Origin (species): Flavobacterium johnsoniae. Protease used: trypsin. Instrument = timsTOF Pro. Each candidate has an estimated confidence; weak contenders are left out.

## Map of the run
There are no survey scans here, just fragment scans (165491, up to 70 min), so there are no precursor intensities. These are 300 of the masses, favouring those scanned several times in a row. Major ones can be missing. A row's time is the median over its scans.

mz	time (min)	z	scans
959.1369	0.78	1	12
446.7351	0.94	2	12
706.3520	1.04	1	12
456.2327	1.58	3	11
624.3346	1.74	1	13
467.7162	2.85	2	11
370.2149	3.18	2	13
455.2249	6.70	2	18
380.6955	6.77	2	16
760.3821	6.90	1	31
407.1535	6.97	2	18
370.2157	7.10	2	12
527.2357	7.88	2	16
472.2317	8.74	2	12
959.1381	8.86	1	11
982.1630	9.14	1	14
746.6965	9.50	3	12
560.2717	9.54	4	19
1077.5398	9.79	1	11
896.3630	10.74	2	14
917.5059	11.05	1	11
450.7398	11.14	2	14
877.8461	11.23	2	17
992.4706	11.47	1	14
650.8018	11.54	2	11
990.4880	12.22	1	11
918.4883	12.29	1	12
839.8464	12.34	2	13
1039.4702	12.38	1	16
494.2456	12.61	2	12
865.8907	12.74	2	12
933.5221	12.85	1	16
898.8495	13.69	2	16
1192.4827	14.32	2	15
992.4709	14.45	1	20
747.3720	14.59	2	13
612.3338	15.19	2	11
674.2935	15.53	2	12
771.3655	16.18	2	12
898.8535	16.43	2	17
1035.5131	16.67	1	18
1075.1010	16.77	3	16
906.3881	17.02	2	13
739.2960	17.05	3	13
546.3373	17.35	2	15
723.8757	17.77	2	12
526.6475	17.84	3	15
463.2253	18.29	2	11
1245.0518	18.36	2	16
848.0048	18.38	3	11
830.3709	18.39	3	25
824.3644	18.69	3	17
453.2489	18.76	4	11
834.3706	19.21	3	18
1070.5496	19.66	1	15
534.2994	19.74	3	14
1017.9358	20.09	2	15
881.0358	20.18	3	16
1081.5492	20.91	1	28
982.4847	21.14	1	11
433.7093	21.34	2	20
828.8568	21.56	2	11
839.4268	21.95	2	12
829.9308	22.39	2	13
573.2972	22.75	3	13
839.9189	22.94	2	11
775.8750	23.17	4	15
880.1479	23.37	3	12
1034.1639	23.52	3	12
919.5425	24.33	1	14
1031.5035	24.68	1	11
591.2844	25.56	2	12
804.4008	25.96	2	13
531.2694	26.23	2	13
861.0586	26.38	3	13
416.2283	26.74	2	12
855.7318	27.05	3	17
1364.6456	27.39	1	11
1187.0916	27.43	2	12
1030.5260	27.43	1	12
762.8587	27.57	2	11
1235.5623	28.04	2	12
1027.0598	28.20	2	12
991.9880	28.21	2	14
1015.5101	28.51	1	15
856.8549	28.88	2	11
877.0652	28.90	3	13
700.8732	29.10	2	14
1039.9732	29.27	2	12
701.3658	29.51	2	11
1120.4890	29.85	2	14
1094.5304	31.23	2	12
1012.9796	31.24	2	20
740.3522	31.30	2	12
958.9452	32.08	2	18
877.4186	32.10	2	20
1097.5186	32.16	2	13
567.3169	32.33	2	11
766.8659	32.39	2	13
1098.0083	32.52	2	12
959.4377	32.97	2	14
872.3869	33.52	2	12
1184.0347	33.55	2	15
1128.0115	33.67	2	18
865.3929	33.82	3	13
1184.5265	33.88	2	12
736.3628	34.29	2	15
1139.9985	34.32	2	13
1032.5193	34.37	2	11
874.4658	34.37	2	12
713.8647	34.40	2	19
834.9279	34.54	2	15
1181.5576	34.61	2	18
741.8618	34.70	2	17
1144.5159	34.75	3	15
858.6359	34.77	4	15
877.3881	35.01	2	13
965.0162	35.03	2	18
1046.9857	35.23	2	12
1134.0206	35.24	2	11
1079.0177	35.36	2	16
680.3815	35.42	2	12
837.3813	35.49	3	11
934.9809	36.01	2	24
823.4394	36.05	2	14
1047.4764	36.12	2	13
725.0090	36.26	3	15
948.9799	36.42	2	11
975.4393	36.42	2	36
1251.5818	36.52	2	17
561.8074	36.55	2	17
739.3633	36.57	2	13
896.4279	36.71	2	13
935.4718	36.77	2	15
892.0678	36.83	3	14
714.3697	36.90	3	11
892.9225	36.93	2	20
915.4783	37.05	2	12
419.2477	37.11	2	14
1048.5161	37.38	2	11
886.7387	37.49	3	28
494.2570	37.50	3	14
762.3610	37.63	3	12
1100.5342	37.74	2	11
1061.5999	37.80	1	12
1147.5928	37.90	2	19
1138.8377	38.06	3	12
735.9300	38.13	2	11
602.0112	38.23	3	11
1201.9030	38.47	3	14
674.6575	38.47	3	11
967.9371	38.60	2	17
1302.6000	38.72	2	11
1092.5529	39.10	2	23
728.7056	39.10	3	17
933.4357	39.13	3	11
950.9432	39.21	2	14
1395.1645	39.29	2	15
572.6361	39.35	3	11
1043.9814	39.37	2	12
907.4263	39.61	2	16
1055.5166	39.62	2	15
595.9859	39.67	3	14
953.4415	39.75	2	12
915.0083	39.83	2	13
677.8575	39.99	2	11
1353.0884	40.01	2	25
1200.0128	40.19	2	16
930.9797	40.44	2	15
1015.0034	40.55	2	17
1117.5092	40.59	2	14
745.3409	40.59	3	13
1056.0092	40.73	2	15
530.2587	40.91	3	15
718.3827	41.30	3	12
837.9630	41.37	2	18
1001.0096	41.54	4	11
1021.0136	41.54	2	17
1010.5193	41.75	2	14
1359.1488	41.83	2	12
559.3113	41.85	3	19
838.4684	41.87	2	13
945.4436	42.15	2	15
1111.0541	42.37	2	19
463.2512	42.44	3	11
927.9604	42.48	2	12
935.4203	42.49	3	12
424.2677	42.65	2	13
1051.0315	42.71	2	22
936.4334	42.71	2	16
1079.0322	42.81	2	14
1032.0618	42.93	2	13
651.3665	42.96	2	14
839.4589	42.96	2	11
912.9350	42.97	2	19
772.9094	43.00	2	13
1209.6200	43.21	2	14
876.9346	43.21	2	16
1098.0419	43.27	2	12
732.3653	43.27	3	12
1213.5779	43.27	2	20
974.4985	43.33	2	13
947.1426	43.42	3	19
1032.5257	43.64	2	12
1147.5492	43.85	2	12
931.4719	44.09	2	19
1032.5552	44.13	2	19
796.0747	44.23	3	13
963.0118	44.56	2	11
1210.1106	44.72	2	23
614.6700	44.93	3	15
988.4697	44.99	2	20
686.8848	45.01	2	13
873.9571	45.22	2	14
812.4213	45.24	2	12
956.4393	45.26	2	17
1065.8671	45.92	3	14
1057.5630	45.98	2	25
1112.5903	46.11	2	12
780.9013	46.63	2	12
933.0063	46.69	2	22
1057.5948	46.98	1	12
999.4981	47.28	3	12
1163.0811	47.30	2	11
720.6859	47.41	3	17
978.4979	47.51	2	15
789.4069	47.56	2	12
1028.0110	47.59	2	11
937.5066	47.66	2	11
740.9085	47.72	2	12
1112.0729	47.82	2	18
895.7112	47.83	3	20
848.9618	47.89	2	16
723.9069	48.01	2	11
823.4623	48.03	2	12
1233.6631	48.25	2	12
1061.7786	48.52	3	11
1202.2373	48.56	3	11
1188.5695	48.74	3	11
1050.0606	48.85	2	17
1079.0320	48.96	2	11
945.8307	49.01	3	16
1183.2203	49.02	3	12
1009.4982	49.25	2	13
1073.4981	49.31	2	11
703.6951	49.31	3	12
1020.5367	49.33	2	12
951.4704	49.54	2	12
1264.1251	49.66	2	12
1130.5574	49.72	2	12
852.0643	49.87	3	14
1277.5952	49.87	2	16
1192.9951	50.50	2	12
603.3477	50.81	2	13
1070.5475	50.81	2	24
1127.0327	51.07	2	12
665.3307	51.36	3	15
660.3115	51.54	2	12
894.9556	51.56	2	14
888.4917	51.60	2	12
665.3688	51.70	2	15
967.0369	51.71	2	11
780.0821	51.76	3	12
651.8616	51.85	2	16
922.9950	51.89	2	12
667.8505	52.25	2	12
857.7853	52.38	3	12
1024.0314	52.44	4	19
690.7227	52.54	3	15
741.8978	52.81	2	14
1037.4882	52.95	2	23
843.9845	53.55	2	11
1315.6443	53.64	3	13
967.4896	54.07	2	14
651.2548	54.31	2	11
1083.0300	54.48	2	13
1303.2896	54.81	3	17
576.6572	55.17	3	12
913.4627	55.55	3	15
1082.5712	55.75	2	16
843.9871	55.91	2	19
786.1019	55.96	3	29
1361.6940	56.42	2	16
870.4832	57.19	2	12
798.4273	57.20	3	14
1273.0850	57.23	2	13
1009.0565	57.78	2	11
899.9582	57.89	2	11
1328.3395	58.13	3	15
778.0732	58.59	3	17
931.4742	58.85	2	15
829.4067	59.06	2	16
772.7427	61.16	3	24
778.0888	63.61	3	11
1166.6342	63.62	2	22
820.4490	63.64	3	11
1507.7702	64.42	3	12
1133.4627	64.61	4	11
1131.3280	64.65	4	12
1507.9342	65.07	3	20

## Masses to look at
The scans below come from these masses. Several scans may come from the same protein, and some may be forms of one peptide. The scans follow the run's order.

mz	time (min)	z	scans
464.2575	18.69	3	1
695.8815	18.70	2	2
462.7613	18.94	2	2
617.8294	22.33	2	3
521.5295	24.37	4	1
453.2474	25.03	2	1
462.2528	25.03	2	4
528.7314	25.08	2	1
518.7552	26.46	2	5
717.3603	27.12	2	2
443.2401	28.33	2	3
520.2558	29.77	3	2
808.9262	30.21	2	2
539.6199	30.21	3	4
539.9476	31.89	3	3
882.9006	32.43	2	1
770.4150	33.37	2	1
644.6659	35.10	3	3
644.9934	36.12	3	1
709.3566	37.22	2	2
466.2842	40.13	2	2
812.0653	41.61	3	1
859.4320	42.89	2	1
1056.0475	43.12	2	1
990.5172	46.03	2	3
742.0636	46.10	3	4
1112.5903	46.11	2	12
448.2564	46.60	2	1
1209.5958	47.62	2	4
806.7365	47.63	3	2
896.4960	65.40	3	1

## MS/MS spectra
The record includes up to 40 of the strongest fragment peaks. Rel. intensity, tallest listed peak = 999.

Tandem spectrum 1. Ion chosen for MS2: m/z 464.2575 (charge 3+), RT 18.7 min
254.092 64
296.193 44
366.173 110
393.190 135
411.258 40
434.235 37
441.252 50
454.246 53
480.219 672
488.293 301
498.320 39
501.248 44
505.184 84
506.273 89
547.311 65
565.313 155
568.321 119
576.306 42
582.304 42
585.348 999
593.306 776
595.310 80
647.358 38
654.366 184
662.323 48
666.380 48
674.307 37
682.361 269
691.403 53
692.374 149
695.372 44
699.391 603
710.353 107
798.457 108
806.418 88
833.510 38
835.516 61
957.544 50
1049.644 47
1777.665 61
Marked peaks: 488.293 y4; 585.348 y5 +P; 699.391 y6 +N; 798.457 y7 +V; 480.219 b4; 593.306 b5 +L; 692.374 b6 +V; 806.418 b7 +N; 568.321 y5-NH3; 682.361 y6-NH3; 565.313 a5
Sequence: DHINLVNPANKR
Confidence: 98%
Source protein: succinate dehydrogenase (SAMN05444388_109143, A0A1M5S6G5)

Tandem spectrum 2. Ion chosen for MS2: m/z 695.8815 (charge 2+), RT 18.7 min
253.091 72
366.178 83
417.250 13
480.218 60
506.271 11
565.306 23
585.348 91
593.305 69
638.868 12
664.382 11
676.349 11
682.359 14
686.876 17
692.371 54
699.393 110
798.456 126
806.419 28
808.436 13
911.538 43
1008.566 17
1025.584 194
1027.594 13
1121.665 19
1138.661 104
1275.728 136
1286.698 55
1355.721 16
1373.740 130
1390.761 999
The same neutral mass as scan 1, in a different charge state and at about the same time. Recurring here: scan 1's b4, b5, b6, b7, y5, y6 and y7.
Marked peaks: 417.250 y3 +NKR; 585.348 y5 +PA; 699.393 y6 +N; 798.456 y7 +V; 911.538 y8 +L; 1025.584 y9 +N; 1138.661 y10 +I; 1275.728 y11 +H; 253.091 b2 +DH; 366.178 b3 +I; 480.218 b4 +N; 593.305 b5 +L; 692.371 b6 +V; 806.419 b7 +N; 682.359 y6-NH3; 1008.566 y9-NH3; 565.306 a5; 686.876 parent-H2O^2; 1390.761 parent
Sequence: DHINLVNPANKR
Confidence: 99%
Source protein: succinate dehydrogenase (SAMN05444388_109143, A0A1M5S6G5)

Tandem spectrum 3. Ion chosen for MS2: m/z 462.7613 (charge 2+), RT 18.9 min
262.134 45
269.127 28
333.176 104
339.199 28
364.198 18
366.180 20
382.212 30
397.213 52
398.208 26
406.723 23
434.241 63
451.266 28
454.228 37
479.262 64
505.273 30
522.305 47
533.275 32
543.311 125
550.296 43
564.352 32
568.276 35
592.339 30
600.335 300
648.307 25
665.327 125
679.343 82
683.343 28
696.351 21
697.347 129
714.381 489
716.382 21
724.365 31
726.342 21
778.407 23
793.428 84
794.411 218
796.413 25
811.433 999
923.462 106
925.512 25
Marked peaks: 333.176 y3 +ADK; 543.311 y5 +PI; 600.335 y6 +G; 714.381 y7 +N; 811.433 y8 +P; 382.212 b4; 479.262 b5 +P; 592.339 b6 +I; 778.407 b8 +AD; 697.347 y7-NH3; 793.428 y8-H2O; 794.411 y8-NH3; 397.213 y8-H2O^2; 364.198 b4-H2O; 451.266 a5; 564.352 a6; 366.180 int PNGP; 550.296 int PNGPIA
Sequence: IPNGPIADK
Confidence: 99%
Source protein: succinate dehydrogenase (SAMN05444388_109143, A0A1M5S6G5)

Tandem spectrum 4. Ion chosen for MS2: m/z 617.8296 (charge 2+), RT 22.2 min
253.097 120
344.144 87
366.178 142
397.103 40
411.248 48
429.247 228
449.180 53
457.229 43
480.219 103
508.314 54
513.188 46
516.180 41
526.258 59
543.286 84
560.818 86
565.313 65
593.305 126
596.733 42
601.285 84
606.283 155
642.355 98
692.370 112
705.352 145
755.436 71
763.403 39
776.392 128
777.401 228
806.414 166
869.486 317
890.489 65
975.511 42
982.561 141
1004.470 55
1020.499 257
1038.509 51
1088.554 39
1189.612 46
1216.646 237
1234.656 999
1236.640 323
Against scan 2, the neutral mass is about 156.10 Da lighter. Recurring here: that scan's b2, b3, b4, b5, b6 and b7. Moved by the same mass: scan 2's y5 to 429.247 (y4 here), y6 to 543.286 (y5 here), y7 to 642.355 (y6 here), y8 to 755.436 (y7 here), y9 to 869.486 (y8 here).
Marked peaks: 429.247 y4; 543.286 y5 +N; 642.355 y6 +V; 755.436 y7 +L; 869.486 y8 +N; 982.561 y9 +I; 253.097 b2 +DH; 366.178 b3 +I; 480.219 b4 +N; 593.305 b5 +L; 692.370 b6 +V; 806.414 b7 +N; 1088.554 b10 +PAN; 526.258 y5-NH3; 1234.656 parent
Sequence: DHINLVNPANK
Confidence: 99%
Source protein: succinate dehydrogenase (SAMN05444388_109143, A0A1M5S6G5)
Probable second peptide in the scan: VDELAVNTDTR/2 at m/z 616.81, with 344.144 b3; 457.229 b4; 606.283 y5; 705.352 y6; 776.392 y7

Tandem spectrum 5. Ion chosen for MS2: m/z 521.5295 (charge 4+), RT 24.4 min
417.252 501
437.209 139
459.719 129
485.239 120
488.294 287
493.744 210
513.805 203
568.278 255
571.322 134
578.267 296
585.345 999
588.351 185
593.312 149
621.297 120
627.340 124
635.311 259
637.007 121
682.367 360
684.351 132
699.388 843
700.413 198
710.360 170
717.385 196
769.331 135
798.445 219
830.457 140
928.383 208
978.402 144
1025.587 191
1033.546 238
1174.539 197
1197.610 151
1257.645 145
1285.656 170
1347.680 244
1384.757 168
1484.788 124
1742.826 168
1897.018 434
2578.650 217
Relative to scan 1, the neutral mass is about 692.34 Da heavier. Recurring here: scan 1's y4, y5, y6 and y7. Shifted by that mass: scan 1's b5 to 1285.656 (b10 here).
Marked peaks: 417.252 y3 +NKR; 488.294 y4 +A; 585.345 y5 +P; 699.388 y6 +N; 798.445 y7 +V; 1025.587 y9 +NL; 1897.018 y16; 1285.656 b10; 637.007 b16^3; 682.367 y6-NH3; 928.383 b7-NH3; 578.267 b9-NH3^2; 684.351 b11-NH3^2; 1257.645 a10
Sequence: WTNYKDHINLVNPANKR
Confidence: 99%
Source protein: succinate dehydrogenase (SAMN05444388_109143, A0A1M5S6G5)

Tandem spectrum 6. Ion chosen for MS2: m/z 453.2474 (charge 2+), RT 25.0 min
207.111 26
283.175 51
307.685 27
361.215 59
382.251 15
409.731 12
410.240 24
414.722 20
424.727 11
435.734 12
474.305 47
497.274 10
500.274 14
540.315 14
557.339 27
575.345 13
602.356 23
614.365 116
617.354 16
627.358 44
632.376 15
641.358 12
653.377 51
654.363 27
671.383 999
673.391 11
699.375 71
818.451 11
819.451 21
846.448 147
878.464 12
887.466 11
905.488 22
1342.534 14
Marked peaks: none made
Sequence: unknown

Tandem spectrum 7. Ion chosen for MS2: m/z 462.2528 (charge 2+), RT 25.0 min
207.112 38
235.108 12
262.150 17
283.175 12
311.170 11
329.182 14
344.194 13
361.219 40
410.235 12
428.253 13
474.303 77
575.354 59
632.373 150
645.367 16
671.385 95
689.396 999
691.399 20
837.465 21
Marked peaks: 262.150 y2 +SR; 361.219 y3 +V; 474.303 y4 +L; 575.354 y5 +T; 632.373 y6 +G; 689.396 y7 +G; 235.108 b2 +SF; 344.194 y3-NH3; 671.385 y7-H2O; 207.112 a2; 329.182 int GGTL
Sequence: SFGGTLVSR
Confidence: 99%
Source protein: succinate dehydrogenase (SAMN05444388_109143, A0A1M5S6G5)

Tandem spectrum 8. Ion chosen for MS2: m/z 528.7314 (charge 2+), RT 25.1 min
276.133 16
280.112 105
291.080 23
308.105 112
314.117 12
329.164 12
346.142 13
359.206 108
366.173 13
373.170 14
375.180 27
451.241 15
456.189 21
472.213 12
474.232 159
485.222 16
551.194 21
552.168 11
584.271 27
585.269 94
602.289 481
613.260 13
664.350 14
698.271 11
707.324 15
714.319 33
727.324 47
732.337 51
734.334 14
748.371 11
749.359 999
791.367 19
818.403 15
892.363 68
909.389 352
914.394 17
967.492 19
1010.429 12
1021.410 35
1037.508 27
Marked peaks: 359.206 y3 +SPR; 474.232 y4 +D; 602.289 y5 +Q; 749.359 y6 +F; 375.180 y6^2; 909.389 y7 +C[+57.0215]; 308.105 b2 +FC[+57.0215]; 698.271 b5 +FQD; 584.271 y5-H2O; 585.269 y5-NH3; 732.337 y6-NH3; 366.173 y6-H2O^2; 892.363 y7-NH3; 280.112 a2; 276.133 int FQ; 551.194 int C[+57.0215]FQD
Sequence: FC[+57.0215]FQDSPR
Confidence: 99%
Source protein: succinate dehydrogenase (SAMN05444388_109143, A0A1M5S6G5)

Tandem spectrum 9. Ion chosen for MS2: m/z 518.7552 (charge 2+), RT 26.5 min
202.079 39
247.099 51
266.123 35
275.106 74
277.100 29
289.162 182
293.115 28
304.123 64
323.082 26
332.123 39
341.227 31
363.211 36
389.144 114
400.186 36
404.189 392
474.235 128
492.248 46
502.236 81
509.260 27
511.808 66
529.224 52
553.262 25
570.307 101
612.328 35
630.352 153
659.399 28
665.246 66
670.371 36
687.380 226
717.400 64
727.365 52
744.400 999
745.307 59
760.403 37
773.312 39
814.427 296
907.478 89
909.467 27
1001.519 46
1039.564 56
Marked peaks: 289.162 y2 +NR; 404.189 y3 +D; 630.352 y5 +LL; 687.380 y6 +G; 744.400 y7 +G; 293.115 b2 +EY; 727.365 y7-NH3; 275.106 b2-H2O; 332.123 b3-H2O; 389.144 b4-H2O; 502.236 b5-H2O
Sequence: EYGGLLDNR
Confidence: 99%
Source protein: succinate dehydrogenase (SAMN05444388_109143, A0A1M5S6G5)

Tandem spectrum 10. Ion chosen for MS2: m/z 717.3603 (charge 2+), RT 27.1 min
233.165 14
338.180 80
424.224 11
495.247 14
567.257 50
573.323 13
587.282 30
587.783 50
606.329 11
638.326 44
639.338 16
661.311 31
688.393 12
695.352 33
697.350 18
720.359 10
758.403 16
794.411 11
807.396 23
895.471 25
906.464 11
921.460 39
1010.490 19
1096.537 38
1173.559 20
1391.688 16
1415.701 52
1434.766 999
Marked peaks: 338.180 y2 +YR; 567.257 y5 +GGD; 695.352 y6 +K; 794.411 y7 +V; 895.471 y8 +T; 1010.490 y9 +D; 1173.559 y10 +Y; 587.282 y10^2; 424.224 b3 +LFY; 1096.537 b10; 906.464 b8-H2O; 233.165 a2
Sequence: LFYDTVKGGDYR
Confidence: 99%
Source protein: succinate dehydrogenase (SAMN05444388_109143, A0A1M5S6G5)

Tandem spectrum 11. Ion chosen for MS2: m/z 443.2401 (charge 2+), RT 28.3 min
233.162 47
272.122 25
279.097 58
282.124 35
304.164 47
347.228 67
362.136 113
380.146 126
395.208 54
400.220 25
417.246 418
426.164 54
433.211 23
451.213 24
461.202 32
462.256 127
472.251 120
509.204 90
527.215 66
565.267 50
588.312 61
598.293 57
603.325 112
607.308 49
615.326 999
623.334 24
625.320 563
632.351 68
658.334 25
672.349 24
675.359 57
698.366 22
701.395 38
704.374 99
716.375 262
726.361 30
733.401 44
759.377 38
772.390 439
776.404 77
Compared with scan 10, the neutral mass is about 548.24 Da lighter. Shifted by that mass: that scan's y8 to 347.228 (y3 here), y9 to 462.256 (y4 here), y10 to 625.320 (y5 here).
Marked peaks: 347.228 y3 +TVK; 462.256 y4 +D; 625.320 y5 +Y; 772.390 y6 +F; 607.308 y5-H2O; 304.164 y5-H2O^2; 233.162 a2; 362.136 int YDT-H2O; 380.146 int YDT; 426.164 int FYD; 527.215 int FYDT
Sequence: LFYDTVK
Confidence: 95%
Source protein: succinate dehydrogenase (SAMN05444388_109143, A0A1M5S6G5)

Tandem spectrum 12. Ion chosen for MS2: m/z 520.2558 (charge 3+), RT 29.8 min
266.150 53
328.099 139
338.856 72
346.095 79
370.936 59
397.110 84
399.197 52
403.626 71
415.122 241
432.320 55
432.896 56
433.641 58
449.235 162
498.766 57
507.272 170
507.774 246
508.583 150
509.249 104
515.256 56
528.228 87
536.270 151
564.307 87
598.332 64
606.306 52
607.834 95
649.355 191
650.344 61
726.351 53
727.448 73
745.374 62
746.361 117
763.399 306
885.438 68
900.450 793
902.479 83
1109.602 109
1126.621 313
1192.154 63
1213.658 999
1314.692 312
Marked peaks: none made
Sequence: no reliable match

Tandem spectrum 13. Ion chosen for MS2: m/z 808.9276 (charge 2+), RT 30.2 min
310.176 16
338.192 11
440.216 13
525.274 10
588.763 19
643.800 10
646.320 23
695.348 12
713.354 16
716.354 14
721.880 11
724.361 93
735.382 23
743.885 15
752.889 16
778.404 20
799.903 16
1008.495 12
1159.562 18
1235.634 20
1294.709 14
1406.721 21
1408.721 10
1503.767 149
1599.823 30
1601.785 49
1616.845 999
Relative to scan 3, this peptide measures about 692.33 Da heavier. Recurring here: that scan's b8. Shifted by that mass: that scan's y5 to 1235.634 (y10 here), y7 to 1406.721 (y12 here), y8 to 1503.767 (y13 here).
Marked peaks: 310.176 y2 +YK; 525.274 y4 +TN; 1235.634 y10; 1406.721 y12 +NG; 1503.767 y13 +P; 778.404 b8; 1008.495 y8-NH3; 695.348 y12-NH3^2; 1616.845 parent
Sequence: IPNGPIADKWTNYK
Confidence: 90%
Source protein: succinate dehydrogenase (SAMN05444388_109143, A0A1M5S6G5)

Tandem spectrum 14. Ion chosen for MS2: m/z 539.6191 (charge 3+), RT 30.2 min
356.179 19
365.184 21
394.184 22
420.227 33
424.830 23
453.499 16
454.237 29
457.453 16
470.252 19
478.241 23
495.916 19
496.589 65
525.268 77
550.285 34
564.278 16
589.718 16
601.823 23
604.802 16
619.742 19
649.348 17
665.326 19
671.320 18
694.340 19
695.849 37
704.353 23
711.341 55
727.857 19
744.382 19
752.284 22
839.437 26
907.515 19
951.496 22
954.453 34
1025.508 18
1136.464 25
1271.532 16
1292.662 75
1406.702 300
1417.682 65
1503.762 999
Same neutral mass as scan 13, at another charge and at about the same time. The peaks in common include that scan's y4, y12 and y13.
Marked peaks: 525.268 y4; 711.341 y5 +W; 356.179 y5^2; 839.437 y6 +K; 420.227 y6^2; 954.453 y7 +D; 1025.508 y8 +A; 1292.662 y11 +GPI; 1406.702 y12 +N; 1503.762 y13 +P; 365.184 b4-NH3
Sequence: IPNGPIADKWTNYK
Confidence: 99%
Source protein: succinate dehydrogenase (SAMN05444388_109143, A0A1M5S6G5)

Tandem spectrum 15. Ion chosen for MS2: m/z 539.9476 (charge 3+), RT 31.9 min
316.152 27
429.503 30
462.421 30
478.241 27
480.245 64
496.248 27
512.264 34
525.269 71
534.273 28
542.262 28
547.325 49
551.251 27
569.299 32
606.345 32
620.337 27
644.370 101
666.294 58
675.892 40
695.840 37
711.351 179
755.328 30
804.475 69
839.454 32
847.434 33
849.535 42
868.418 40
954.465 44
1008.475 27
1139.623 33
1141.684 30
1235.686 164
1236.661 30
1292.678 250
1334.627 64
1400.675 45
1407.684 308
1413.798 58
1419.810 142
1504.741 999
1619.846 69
Relative to scan 13, the neutral mass is about 0.98 Da heavier. Shared peaks include scan 13's y4. Shifted by that mass: scan 13's y12 to 1407.684, y13 to 1504.741.
Marked peaks: 525.269 y4; 711.351 y5 +W; 839.454 y6 +K; 954.465 y7 +D; 1292.678 y11; 1407.684 y12 +N[+0.9840]; 1504.741 y13 +P; 480.245 b5; 1008.475 y8-NH3; 695.840 y12-NH3^2; 534.273 parent-NH3^3
Sequence: IPN[+0.9840]GPIADKWTNYK
Confidence: 95%
Source protein: succinate dehydrogenase (SAMN05444388_109143, A0A1M5S6G5)

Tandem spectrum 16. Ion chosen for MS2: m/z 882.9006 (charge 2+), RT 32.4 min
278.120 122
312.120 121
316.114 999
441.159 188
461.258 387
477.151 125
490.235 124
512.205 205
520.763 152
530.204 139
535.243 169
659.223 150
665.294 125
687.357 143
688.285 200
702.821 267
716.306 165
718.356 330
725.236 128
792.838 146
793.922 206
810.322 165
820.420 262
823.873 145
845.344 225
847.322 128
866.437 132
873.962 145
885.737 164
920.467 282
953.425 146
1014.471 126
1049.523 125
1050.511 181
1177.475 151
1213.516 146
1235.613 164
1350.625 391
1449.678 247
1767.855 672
Marked peaks: 920.467 y8; 1049.523 y9 +E; 1235.613 y10 +W; 1350.625 y11 +D; 1449.678 y12 +V; 316.114 b3 +DAE; 530.204 b5 +VD; 845.344 b7 +WE; 512.205 b5-H2O
Sequence: DAEVDWETTEQNISK
Confidence: 90%
Source protein: Aspartokinase (SAMN05444388_11155, A0A1M5TB59)

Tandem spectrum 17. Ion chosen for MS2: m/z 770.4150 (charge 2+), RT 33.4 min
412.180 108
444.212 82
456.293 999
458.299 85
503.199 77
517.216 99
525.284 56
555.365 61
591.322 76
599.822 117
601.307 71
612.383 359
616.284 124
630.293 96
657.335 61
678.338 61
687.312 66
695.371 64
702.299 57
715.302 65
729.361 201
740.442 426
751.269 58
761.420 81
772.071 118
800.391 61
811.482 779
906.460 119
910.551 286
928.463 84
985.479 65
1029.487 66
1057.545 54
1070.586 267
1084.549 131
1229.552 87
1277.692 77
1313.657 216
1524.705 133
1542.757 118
Marked peaks: 456.293 y4; 555.365 y5 +V; 612.383 y6 +G; 740.442 y7 +Q; 811.482 y8 +A; 910.551 y9 +V; 1070.586 y10 +C[+57.0215]; 599.822 y11^2 +Q; 1313.657 y12 +D; 657.335 y12^2; 630.293 b5; 729.361 b6 +V; 800.391 b7 +A; 928.463 b8 +Q; 985.479 b9 +G; 1084.549 b10 +V; 761.420 parent-H2O^2
Sequence: IIDQC[+57.0215]VAQGVPLAR
Confidence: 99%
Source protein: succinate dehydrogenase (SAMN05444388_109143, A0A1M5S6G5)

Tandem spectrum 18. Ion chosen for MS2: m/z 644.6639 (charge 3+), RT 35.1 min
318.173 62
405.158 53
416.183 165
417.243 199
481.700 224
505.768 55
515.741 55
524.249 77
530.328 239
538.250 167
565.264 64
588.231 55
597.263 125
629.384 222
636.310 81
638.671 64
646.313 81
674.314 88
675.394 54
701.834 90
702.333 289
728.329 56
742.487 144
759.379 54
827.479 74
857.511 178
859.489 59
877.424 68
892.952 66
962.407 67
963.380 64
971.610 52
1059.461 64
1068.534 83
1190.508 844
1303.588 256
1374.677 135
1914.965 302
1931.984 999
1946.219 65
Marked peaks: 318.173 y3 +NGK; 417.243 y4 +V; 530.328 y5 +I; 742.487 y7 +IV; 857.511 y8 +D; 565.264 b4; 416.183 b6^2 +HE; 962.407 b7 +M; 481.700 b7^2; 538.250 b8^2 +L; 1190.508 b9 +D; 1303.588 b10 +I; 701.834 b11^2 +V; 638.671 parent-H2O^3; 1931.984 parent
Sequence: MYNRHEMLDIVIVNGK
Confidence: 99%
Source protein: succinate dehydrogenase (SAMN05444388_109143, A0A1M5S6G5)

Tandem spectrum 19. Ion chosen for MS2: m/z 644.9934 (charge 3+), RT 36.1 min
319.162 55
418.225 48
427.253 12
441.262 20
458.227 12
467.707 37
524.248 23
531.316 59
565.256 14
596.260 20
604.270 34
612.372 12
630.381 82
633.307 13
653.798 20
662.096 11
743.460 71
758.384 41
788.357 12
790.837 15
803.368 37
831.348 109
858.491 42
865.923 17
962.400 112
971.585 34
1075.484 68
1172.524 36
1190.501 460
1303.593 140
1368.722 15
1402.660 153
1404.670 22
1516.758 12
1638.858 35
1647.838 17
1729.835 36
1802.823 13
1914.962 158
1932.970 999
Marked peaks: 319.162 y3 +DGK; 418.225 y4 +V; 531.316 y5 +I; 630.381 y6 +V; 743.460 y7 +I; 858.491 y8 +D; 971.585 y9 +L; 1368.722 y12 +HEM; 1638.858 y14 +NR; 565.256 b4; 831.348 b6 +HE; 962.400 b7 +M; 1075.484 b8 +L; 1190.501 b9 +D; 1303.593 b10 +I; 1402.660 b11 +V; 758.384 b12^2 +I; 1729.835 b14 +VD; 612.372 y6-H2O; 1932.970 parent; 427.253 int VIVD
Sequence: MYNRHEMLDIVIVDGK
Confidence: 99%
Source protein: succinate dehydrogenase (SAMN05444388_109143, A0A1M5S6G5) (or a close relative)

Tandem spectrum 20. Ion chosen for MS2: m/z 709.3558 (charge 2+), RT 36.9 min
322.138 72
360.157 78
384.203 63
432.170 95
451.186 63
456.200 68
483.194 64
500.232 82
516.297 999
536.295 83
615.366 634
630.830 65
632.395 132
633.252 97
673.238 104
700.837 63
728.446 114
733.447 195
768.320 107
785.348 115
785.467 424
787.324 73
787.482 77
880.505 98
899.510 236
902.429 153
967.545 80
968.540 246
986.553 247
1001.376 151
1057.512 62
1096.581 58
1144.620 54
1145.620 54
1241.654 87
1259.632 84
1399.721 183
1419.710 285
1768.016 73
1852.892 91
Marked peaks: 632.395 y6; 733.447 y7 +T; 880.505 y8 +F; 967.545 y9 +S; 1096.581 y10 +E; 1259.632 y11 +Y; 322.138 b3 +TGY; 451.186 b4 +E; 615.366 y6-NH3; 1241.654 y11-H2O; 768.320 b7-H2O; 700.837 parent-NH3^2
Sequence: TGYESFTASTIIK
Confidence: 90%
Source protein: ADP-dependent (S)-NAD(P)H-hydrate dehydratase (nnrD, A0A1J7BSB6)

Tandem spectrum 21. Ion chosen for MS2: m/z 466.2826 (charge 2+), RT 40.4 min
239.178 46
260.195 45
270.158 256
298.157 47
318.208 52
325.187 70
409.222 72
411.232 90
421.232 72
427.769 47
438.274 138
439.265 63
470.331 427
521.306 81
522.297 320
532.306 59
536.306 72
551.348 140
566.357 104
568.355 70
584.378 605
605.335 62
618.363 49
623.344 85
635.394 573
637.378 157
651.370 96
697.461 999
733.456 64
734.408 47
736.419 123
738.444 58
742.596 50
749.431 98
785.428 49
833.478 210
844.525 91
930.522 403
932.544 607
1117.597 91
Marked peaks: 260.195 y2 +LK; 470.331 y4 +PL; 584.378 y5 +N; 697.461 y6 +I; 844.525 y7 +F; 325.187 int INP
Sequence: SFINPLLK
Confidence: 90%
Source protein: Aspartokinase (SAMN05444388_11155, A0A1M5TB59)

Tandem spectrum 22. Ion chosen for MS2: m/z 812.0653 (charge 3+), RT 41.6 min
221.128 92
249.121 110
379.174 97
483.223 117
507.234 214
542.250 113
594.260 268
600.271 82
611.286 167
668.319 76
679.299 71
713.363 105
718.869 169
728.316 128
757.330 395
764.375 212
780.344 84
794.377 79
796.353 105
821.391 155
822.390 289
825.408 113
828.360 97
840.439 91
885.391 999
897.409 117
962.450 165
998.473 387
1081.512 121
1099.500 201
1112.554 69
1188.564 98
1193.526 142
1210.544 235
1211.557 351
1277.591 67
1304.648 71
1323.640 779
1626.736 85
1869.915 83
Marked peaks: 507.234 y4; 594.260 y5 +S; 757.330 y6 +Y; 379.174 y6^2; 828.360 y7 +A; 885.391 y8 +G; 998.473 y9 +L; 249.121 b2 +TF; 483.223 b4 +YA; 611.286 b5 +Q; 796.353 b7 +GQ; 897.409 b8 +T; 1210.544 b11 +GQQ; 1323.640 b12 +L; 821.391 y8-CH4SO; 1193.526 b11-NH3; 221.128 a2; 1211.557 b11 iso1
Sequence: TFYAQGQTGQQLLLGAYSAM[+15.9949]NR
Confidence: 99%
Source protein: succinate dehydrogenase (SAMN05444388_109143, A0A1M5S6G5)

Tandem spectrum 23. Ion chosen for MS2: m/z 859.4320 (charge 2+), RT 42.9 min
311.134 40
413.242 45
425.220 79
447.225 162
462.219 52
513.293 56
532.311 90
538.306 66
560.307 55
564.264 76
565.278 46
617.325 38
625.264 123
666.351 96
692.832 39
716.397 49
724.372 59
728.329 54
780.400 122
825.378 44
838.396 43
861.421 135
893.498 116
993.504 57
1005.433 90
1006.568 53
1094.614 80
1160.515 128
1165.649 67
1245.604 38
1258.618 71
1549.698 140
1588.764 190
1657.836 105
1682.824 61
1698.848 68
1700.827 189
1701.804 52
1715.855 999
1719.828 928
Marked peaks: 425.220 y3 +SYR; 538.306 y4 +I; 666.351 y5 +Q; 780.400 y6 +N; 893.498 y7 +L; 1006.568 y8 +L; 311.134 b2 +YF; 625.264 b5 +ENA; 825.378 b7 +SL
Sequence: YFENASLLNQISYR
Confidence: 90%
Source protein: Aspartokinase (SAMN05444388_11155, A0A1M5TB59)
Probable second peptide in the scan: IGFELGVNYYTSNDK/2 at m/z 860.42, with 447.225 b4; 560.307 b5; 564.264 y5; 617.325 b6; 716.397 b7; 993.504 b9; 1160.515 y10

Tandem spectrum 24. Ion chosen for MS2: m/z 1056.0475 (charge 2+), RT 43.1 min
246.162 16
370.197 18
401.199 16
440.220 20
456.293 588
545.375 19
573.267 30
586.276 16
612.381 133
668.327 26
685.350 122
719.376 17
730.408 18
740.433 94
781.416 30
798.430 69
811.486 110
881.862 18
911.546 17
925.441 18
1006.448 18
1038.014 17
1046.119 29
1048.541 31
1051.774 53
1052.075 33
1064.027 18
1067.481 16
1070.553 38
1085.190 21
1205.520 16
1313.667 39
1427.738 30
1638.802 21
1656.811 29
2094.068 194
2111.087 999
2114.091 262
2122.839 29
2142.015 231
Relative to scan 17, this peptide measures about 571.26 Da heavier. Shared peaks include that scan's y4, y6, y7, y8 and y12.
Marked peaks: 456.293 y4; 612.381 y6 +GV; 740.433 y7 +Q; 811.486 y8 +A; 1313.667 y12; 685.350 b7; 798.430 b8 +I; 440.220 b5-H2O; 668.327 b7-NH3; 781.416 b8-NH3; 1638.802 b16-NH3; 2111.087 parent
Sequence: AEVSANIIDQC[+57.0215]VAQGVPLAR
Confidence: 90%
Source protein: succinate dehydrogenase (SAMN05444388_109143, A0A1M5S6G5)

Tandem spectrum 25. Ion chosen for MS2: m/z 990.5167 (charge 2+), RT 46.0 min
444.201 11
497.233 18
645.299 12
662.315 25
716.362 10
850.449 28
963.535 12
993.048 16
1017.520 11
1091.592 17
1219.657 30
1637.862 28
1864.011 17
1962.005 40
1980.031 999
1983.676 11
Marked peaks: none made
Sequence: none found

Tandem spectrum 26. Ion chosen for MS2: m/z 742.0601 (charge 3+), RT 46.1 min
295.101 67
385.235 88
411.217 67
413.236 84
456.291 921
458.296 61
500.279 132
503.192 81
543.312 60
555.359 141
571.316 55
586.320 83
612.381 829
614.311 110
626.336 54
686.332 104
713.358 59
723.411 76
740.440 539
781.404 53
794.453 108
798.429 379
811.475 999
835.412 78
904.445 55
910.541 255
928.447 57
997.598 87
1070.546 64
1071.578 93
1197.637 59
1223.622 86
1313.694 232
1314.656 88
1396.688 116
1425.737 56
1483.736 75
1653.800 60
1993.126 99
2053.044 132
Relative to scan 24, the neutral mass is about 113.08 Da heavier. The peaks in common include scan 24's y4, y6, y7 and y8. Shifted by that mass: scan 24's b7 to 798.429 (b8 here).
Marked peaks: 456.291 y4; 555.359 y5 +V; 612.381 y6 +G; 740.440 y7 +Q; 811.475 y8 +A; 910.541 y9 +V; 413.236 b4; 798.429 b8; 723.411 y7-NH3; 794.453 y8-NH3; 781.404 b8-NH3; 1396.688 b13-NH3; 503.192 int DQC[+57.0215]V
Sequence: LAEVSANIIDQC[+57.0215]VAQGVPLAR
Confidence: 99%
Source protein: succinate dehydrogenase (SAMN05444388_109143, A0A1M5S6G5)

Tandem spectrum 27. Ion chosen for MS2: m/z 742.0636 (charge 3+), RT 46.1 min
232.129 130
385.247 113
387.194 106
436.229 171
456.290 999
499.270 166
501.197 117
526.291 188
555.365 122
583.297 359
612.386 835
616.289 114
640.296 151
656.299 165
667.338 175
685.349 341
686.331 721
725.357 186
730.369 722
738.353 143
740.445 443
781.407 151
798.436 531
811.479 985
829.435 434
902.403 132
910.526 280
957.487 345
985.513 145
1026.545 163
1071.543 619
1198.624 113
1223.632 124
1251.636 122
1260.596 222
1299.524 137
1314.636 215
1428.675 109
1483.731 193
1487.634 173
The same precursor as scan 26 and at about the same time. Shared peaks include scan 26's b8, y4, y5, y6, y7 and y8.
Marked peaks: 456.290 y4; 555.365 y5 +V; 612.386 y6 +G; 740.445 y7 +Q; 811.479 y8 +A; 1198.624 y11 +QC[+57.0215]V; 685.349 b7; 798.436 b8 +I; 1026.545 b10 +ID; 1314.636 b12 +QC[+57.0215]; 667.338 b7-H2O; 781.407 b8-NH3
Sequence: LAEVSANIIDQC[+57.0215]VAQGVPLAR
Confidence: 90%
Source protein: succinate dehydrogenase (SAMN05444388_109143, A0A1M5S6G5)
Probable second peptide in the scan: GVADANQVFFGFGR/2 at m/z 742.87, with 436.229 y4; 583.297 y5; 656.299 b7; 730.369 y6; 829.435 y7; 1071.543 y9

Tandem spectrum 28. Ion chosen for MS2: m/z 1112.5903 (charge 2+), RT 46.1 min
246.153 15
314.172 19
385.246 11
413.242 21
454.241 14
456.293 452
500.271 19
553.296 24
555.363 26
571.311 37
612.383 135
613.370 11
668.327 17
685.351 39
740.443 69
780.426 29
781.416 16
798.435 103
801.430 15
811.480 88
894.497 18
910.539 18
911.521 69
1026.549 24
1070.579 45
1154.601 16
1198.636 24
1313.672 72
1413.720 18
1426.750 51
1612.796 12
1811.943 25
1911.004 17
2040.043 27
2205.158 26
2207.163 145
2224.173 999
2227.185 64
Same neutral mass as scan 27, at another charge and at about the same time. Shared peaks include that scan's b8, b10, y4, y5, y6, y7, y8 and y11.
Marked peaks: 246.153 y2 +AR; 456.293 y4 +PL; 555.363 y5 +V; 612.383 y6 +G; 740.443 y7 +Q; 811.480 y8 +A; 910.539 y9 +V; 1070.579 y10 +C[+57.0215]; 1198.636 y11 +Q; 1313.672 y12 +D; 1426.750 y13 +I; 1811.943 y17; 1911.004 y18 +V; 2040.043 y19 +E; 314.172 b3 +LAE; 413.242 b4 +V; 500.271 b5 +S; 571.311 b6 +A; 685.351 b7 +N; 798.435 b8 +I; 911.521 b9 +I; 1026.549 b10 +D; 1154.601 b11 +Q; 1413.720 b13 +C[+57.0215]V; 1612.796 b15 +AQ; 553.296 b6-H2O; 668.327 b7-NH3; 780.426 b8-H2O; 781.416 b8-NH3; 894.497 b9-NH3; 385.246 a4; 2224.173 parent
Sequence: LAEVSANIIDQC[+57.0215]VAQGVPLAR
Confidence: 99%
Source protein: succinate dehydrogenase (SAMN05444388_109143, A0A1M5S6G5)

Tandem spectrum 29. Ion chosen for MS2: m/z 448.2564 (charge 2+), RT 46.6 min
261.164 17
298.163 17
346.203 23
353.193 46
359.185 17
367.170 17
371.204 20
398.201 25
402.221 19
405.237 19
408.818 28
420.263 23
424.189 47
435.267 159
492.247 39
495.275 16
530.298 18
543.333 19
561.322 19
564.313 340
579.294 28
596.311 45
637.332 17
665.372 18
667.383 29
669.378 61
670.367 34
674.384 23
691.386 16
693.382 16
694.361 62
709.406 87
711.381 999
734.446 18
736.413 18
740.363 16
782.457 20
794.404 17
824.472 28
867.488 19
Marked peaks: 435.267 y3 +FLR; 564.313 y4 +E; 711.381 y5 +F; 824.472 y6 +L; 693.382 y5-H2O; 694.361 y5-NH3; 424.189 int FEF
Sequence: ALFEFLR
Confidence: 99%
Source protein: ADP-dependent (S)-NAD(P)H-hydrate dehydratase (nnrD, A0A1J7BSB6)

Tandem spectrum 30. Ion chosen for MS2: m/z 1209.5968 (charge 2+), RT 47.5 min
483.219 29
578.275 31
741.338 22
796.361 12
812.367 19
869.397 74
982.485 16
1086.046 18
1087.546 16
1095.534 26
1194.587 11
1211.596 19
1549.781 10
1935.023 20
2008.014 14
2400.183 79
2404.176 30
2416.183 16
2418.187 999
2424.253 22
Relative to scan 22, this peptide measures about 16.00 Da lighter. Shared peaks include that scan's b4 and b7. Moved by the same mass: that scan's y5 to 578.275, y6 to 741.338, y7 to 812.367, y8 to 869.397, y9 to 982.485.
Marked peaks: 578.275 y5; 741.338 y6 +Y; 812.367 y7 +A; 869.397 y8 +G; 982.485 y9 +L; 483.219 b4; 796.361 b7 +QGQ; 1549.781 b14; 2418.187 parent
Sequence: TFYAQGQTGQQLLLGAYSAMNR
Confidence: 90%
Source protein: succinate dehydrogenase (SAMN05444388_109143, A0A1M5S6G5)

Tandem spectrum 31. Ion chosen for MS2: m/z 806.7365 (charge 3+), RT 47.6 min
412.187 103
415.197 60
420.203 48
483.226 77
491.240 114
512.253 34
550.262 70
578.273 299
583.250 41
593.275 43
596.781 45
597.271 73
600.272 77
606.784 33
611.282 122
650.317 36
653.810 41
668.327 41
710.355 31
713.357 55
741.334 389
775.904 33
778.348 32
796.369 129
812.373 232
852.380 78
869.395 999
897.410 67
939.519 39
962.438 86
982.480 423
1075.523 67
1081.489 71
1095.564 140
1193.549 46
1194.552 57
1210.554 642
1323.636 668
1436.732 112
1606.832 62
The same neutral mass as scan 30, at another charge and at about the same time. Shared peaks include that scan's b4, b7, y5, y6, y7, y8 and y9.
Marked peaks: 420.203 y3 +MNR; 491.240 y4 +A; 578.273 y5 +S; 741.334 y6 +Y; 812.373 y7 +A; 869.395 y8 +G; 982.480 y9 +L; 1095.564 y10 +L; 412.187 b3 +TFY; 483.226 b4 +A; 611.282 b5 +Q; 796.369 b7 +GQ; 897.410 b8 +T; 1210.554 b11 +GQQ; 1323.636 b12 +L; 1436.732 b13 +L; 1606.832 b15 +LG; 593.275 b5-H2O; 778.348 b7-H2O; 415.197 int QGQT
Sequence: TFYAQGQTGQQLLLGAYSAMNR
Confidence: 99%
Source protein: succinate dehydrogenase (SAMN05444388_109143, A0A1M5S6G5)

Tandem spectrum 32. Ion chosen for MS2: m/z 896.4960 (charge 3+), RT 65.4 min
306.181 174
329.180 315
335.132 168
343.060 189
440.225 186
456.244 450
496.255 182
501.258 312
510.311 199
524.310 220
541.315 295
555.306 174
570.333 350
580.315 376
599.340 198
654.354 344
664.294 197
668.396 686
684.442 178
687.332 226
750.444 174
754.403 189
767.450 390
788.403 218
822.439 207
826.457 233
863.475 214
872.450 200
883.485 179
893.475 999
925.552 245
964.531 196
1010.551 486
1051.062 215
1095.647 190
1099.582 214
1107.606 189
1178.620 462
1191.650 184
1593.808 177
Marked peaks: 580.315 y5; 822.439 y7 +EL; 893.475 y8 +A; 1107.606 y10 +TL; 1178.620 y11 +A; 1010.551 y22^2; 456.244 b4; 668.396 b6 +IV; 925.552 b9 +VGT; 1095.647 b11 +GL; 788.403 y17-NH3^2; 1051.062 y23-H2O^2; 750.444 b7-NH3; 964.531 b10-H2O
Sequence: NLDIIVVGTGLAGGSAAATLAELGYNVK
Confidence: 90%
Source protein: succinate dehydrogenase (SAMN05444388_109143, A0A1M5S6G5)

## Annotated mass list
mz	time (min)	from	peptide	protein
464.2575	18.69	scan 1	DHINLVNPANKR	succinate dehydrogenase (A0A1M5S6G5)
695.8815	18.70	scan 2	DHINLVNPANKR	succinate dehydrogenase (A0A1M5S6G5)
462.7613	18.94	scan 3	IPNGPIADK	succinate dehydrogenase (A0A1M5S6G5)
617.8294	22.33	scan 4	DHINLVNPANK	succinate dehydrogenase (A0A1M5S6G5)
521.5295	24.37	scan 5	WTNYKDHINLVNPANKR	succinate dehydrogenase (A0A1M5S6G5)
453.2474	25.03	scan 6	unassigned	-
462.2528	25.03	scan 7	SFGGTLVSR	succinate dehydrogenase (A0A1M5S6G5)
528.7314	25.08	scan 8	FC[+57.0215]FQDSPR	succinate dehydrogenase (A0A1M5S6G5)
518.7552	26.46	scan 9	EYGGLLDNR	succinate dehydrogenase (A0A1M5S6G5)
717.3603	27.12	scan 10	LFYDTVKGGDYR	succinate dehydrogenase (A0A1M5S6G5)
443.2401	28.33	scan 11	LFYDTVK	succinate dehydrogenase (A0A1M5S6G5)
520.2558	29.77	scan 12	unassigned	-
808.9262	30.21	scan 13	IPNGPIADKWTNYK	succinate dehydrogenase (A0A1M5S6G5)
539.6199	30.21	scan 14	IPNGPIADKWTNYK	succinate dehydrogenase (A0A1M5S6G5)
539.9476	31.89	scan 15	IPN[+0.9840]GPIADKWTNYK	succinate dehydrogenase (A0A1M5S6G5)
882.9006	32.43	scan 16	DAEVDWETTEQNISK	Aspartokinase (A0A1M5TB59)
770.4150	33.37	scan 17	IIDQC[+57.0215]VAQGVPLAR	succinate dehydrogenase (A0A1M5S6G5)
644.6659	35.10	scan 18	MYNRHEMLDIVIVNGK	succinate dehydrogenase (A0A1M5S6G5)
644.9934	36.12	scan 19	MYNRHEMLDIVIVDGK	succinate dehydrogenase (A0A1M5S6G5) (or a close relative)
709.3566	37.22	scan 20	TGYESFTASTIIK	nnrD
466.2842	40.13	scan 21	SFINPLLK	Aspartokinase (A0A1M5TB59)
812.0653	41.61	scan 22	TFYAQGQTGQQLLLGAYSAM[+15.9949]NR	succinate dehydrogenase (A0A1M5S6G5)
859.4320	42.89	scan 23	YFENASLLNQISYR	Aspartokinase (A0A1M5TB59)
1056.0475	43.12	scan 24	AEVSANIIDQC[+57.0215]VAQGVPLAR	succinate dehydrogenase (A0A1M5S6G5)
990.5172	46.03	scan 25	unassigned	-
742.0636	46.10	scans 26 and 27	LAEVSANIIDQC[+57.0215]VAQGVPLAR	succinate dehydrogenase (A0A1M5S6G5)
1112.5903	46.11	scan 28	LAEVSANIIDQC[+57.0215]VAQGVPLAR	succinate dehydrogenase (A0A1M5S6G5)
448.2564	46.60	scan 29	ALFEFLR	nnrD
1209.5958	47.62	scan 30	TFYAQGQTGQQLLLGAYSAMNR	succinate dehydrogenase (A0A1M5S6G5)
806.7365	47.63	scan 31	TFYAQGQTGQQLLLGAYSAMNR	succinate dehydrogenase (A0A1M5S6G5)
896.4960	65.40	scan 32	NLDIIVVGTGLAGGSAAATLAELGYNVK	succinate dehydrogenase (A0A1M5S6G5)

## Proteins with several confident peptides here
- Scans 1, 2, 3, 4, 5, 7, 8, 9, 10, 11, 13, 14, 15, 17, 18, 19, 22, 24, 26, 27, 28, 30, 31 and 32: 17 peptides of succinate dehydrogenase (SAMN05444388_109143, A0A1M5S6G5). These scans cover residues 7-60, 62-69, 96-107, 116-176 and 185-200 of its 666 residues. 1 of the peptides could also come from a close relative.
- Scans 16, 21 and 23: 3 peptides of Aspartokinase (SAMN05444388_11155, A0A1M5TB59). These scans cover residues 174-188, 250-263 and 295-302 of its 437 residues.
- Scans 20 and 29: 2 peptides of ADP-dependent (S)-NAD(P)H-hydrate dehydratase (nnrD, A0A1J7BSB6). These scans cover residues 116-122 and 259-271 of its 283 residues.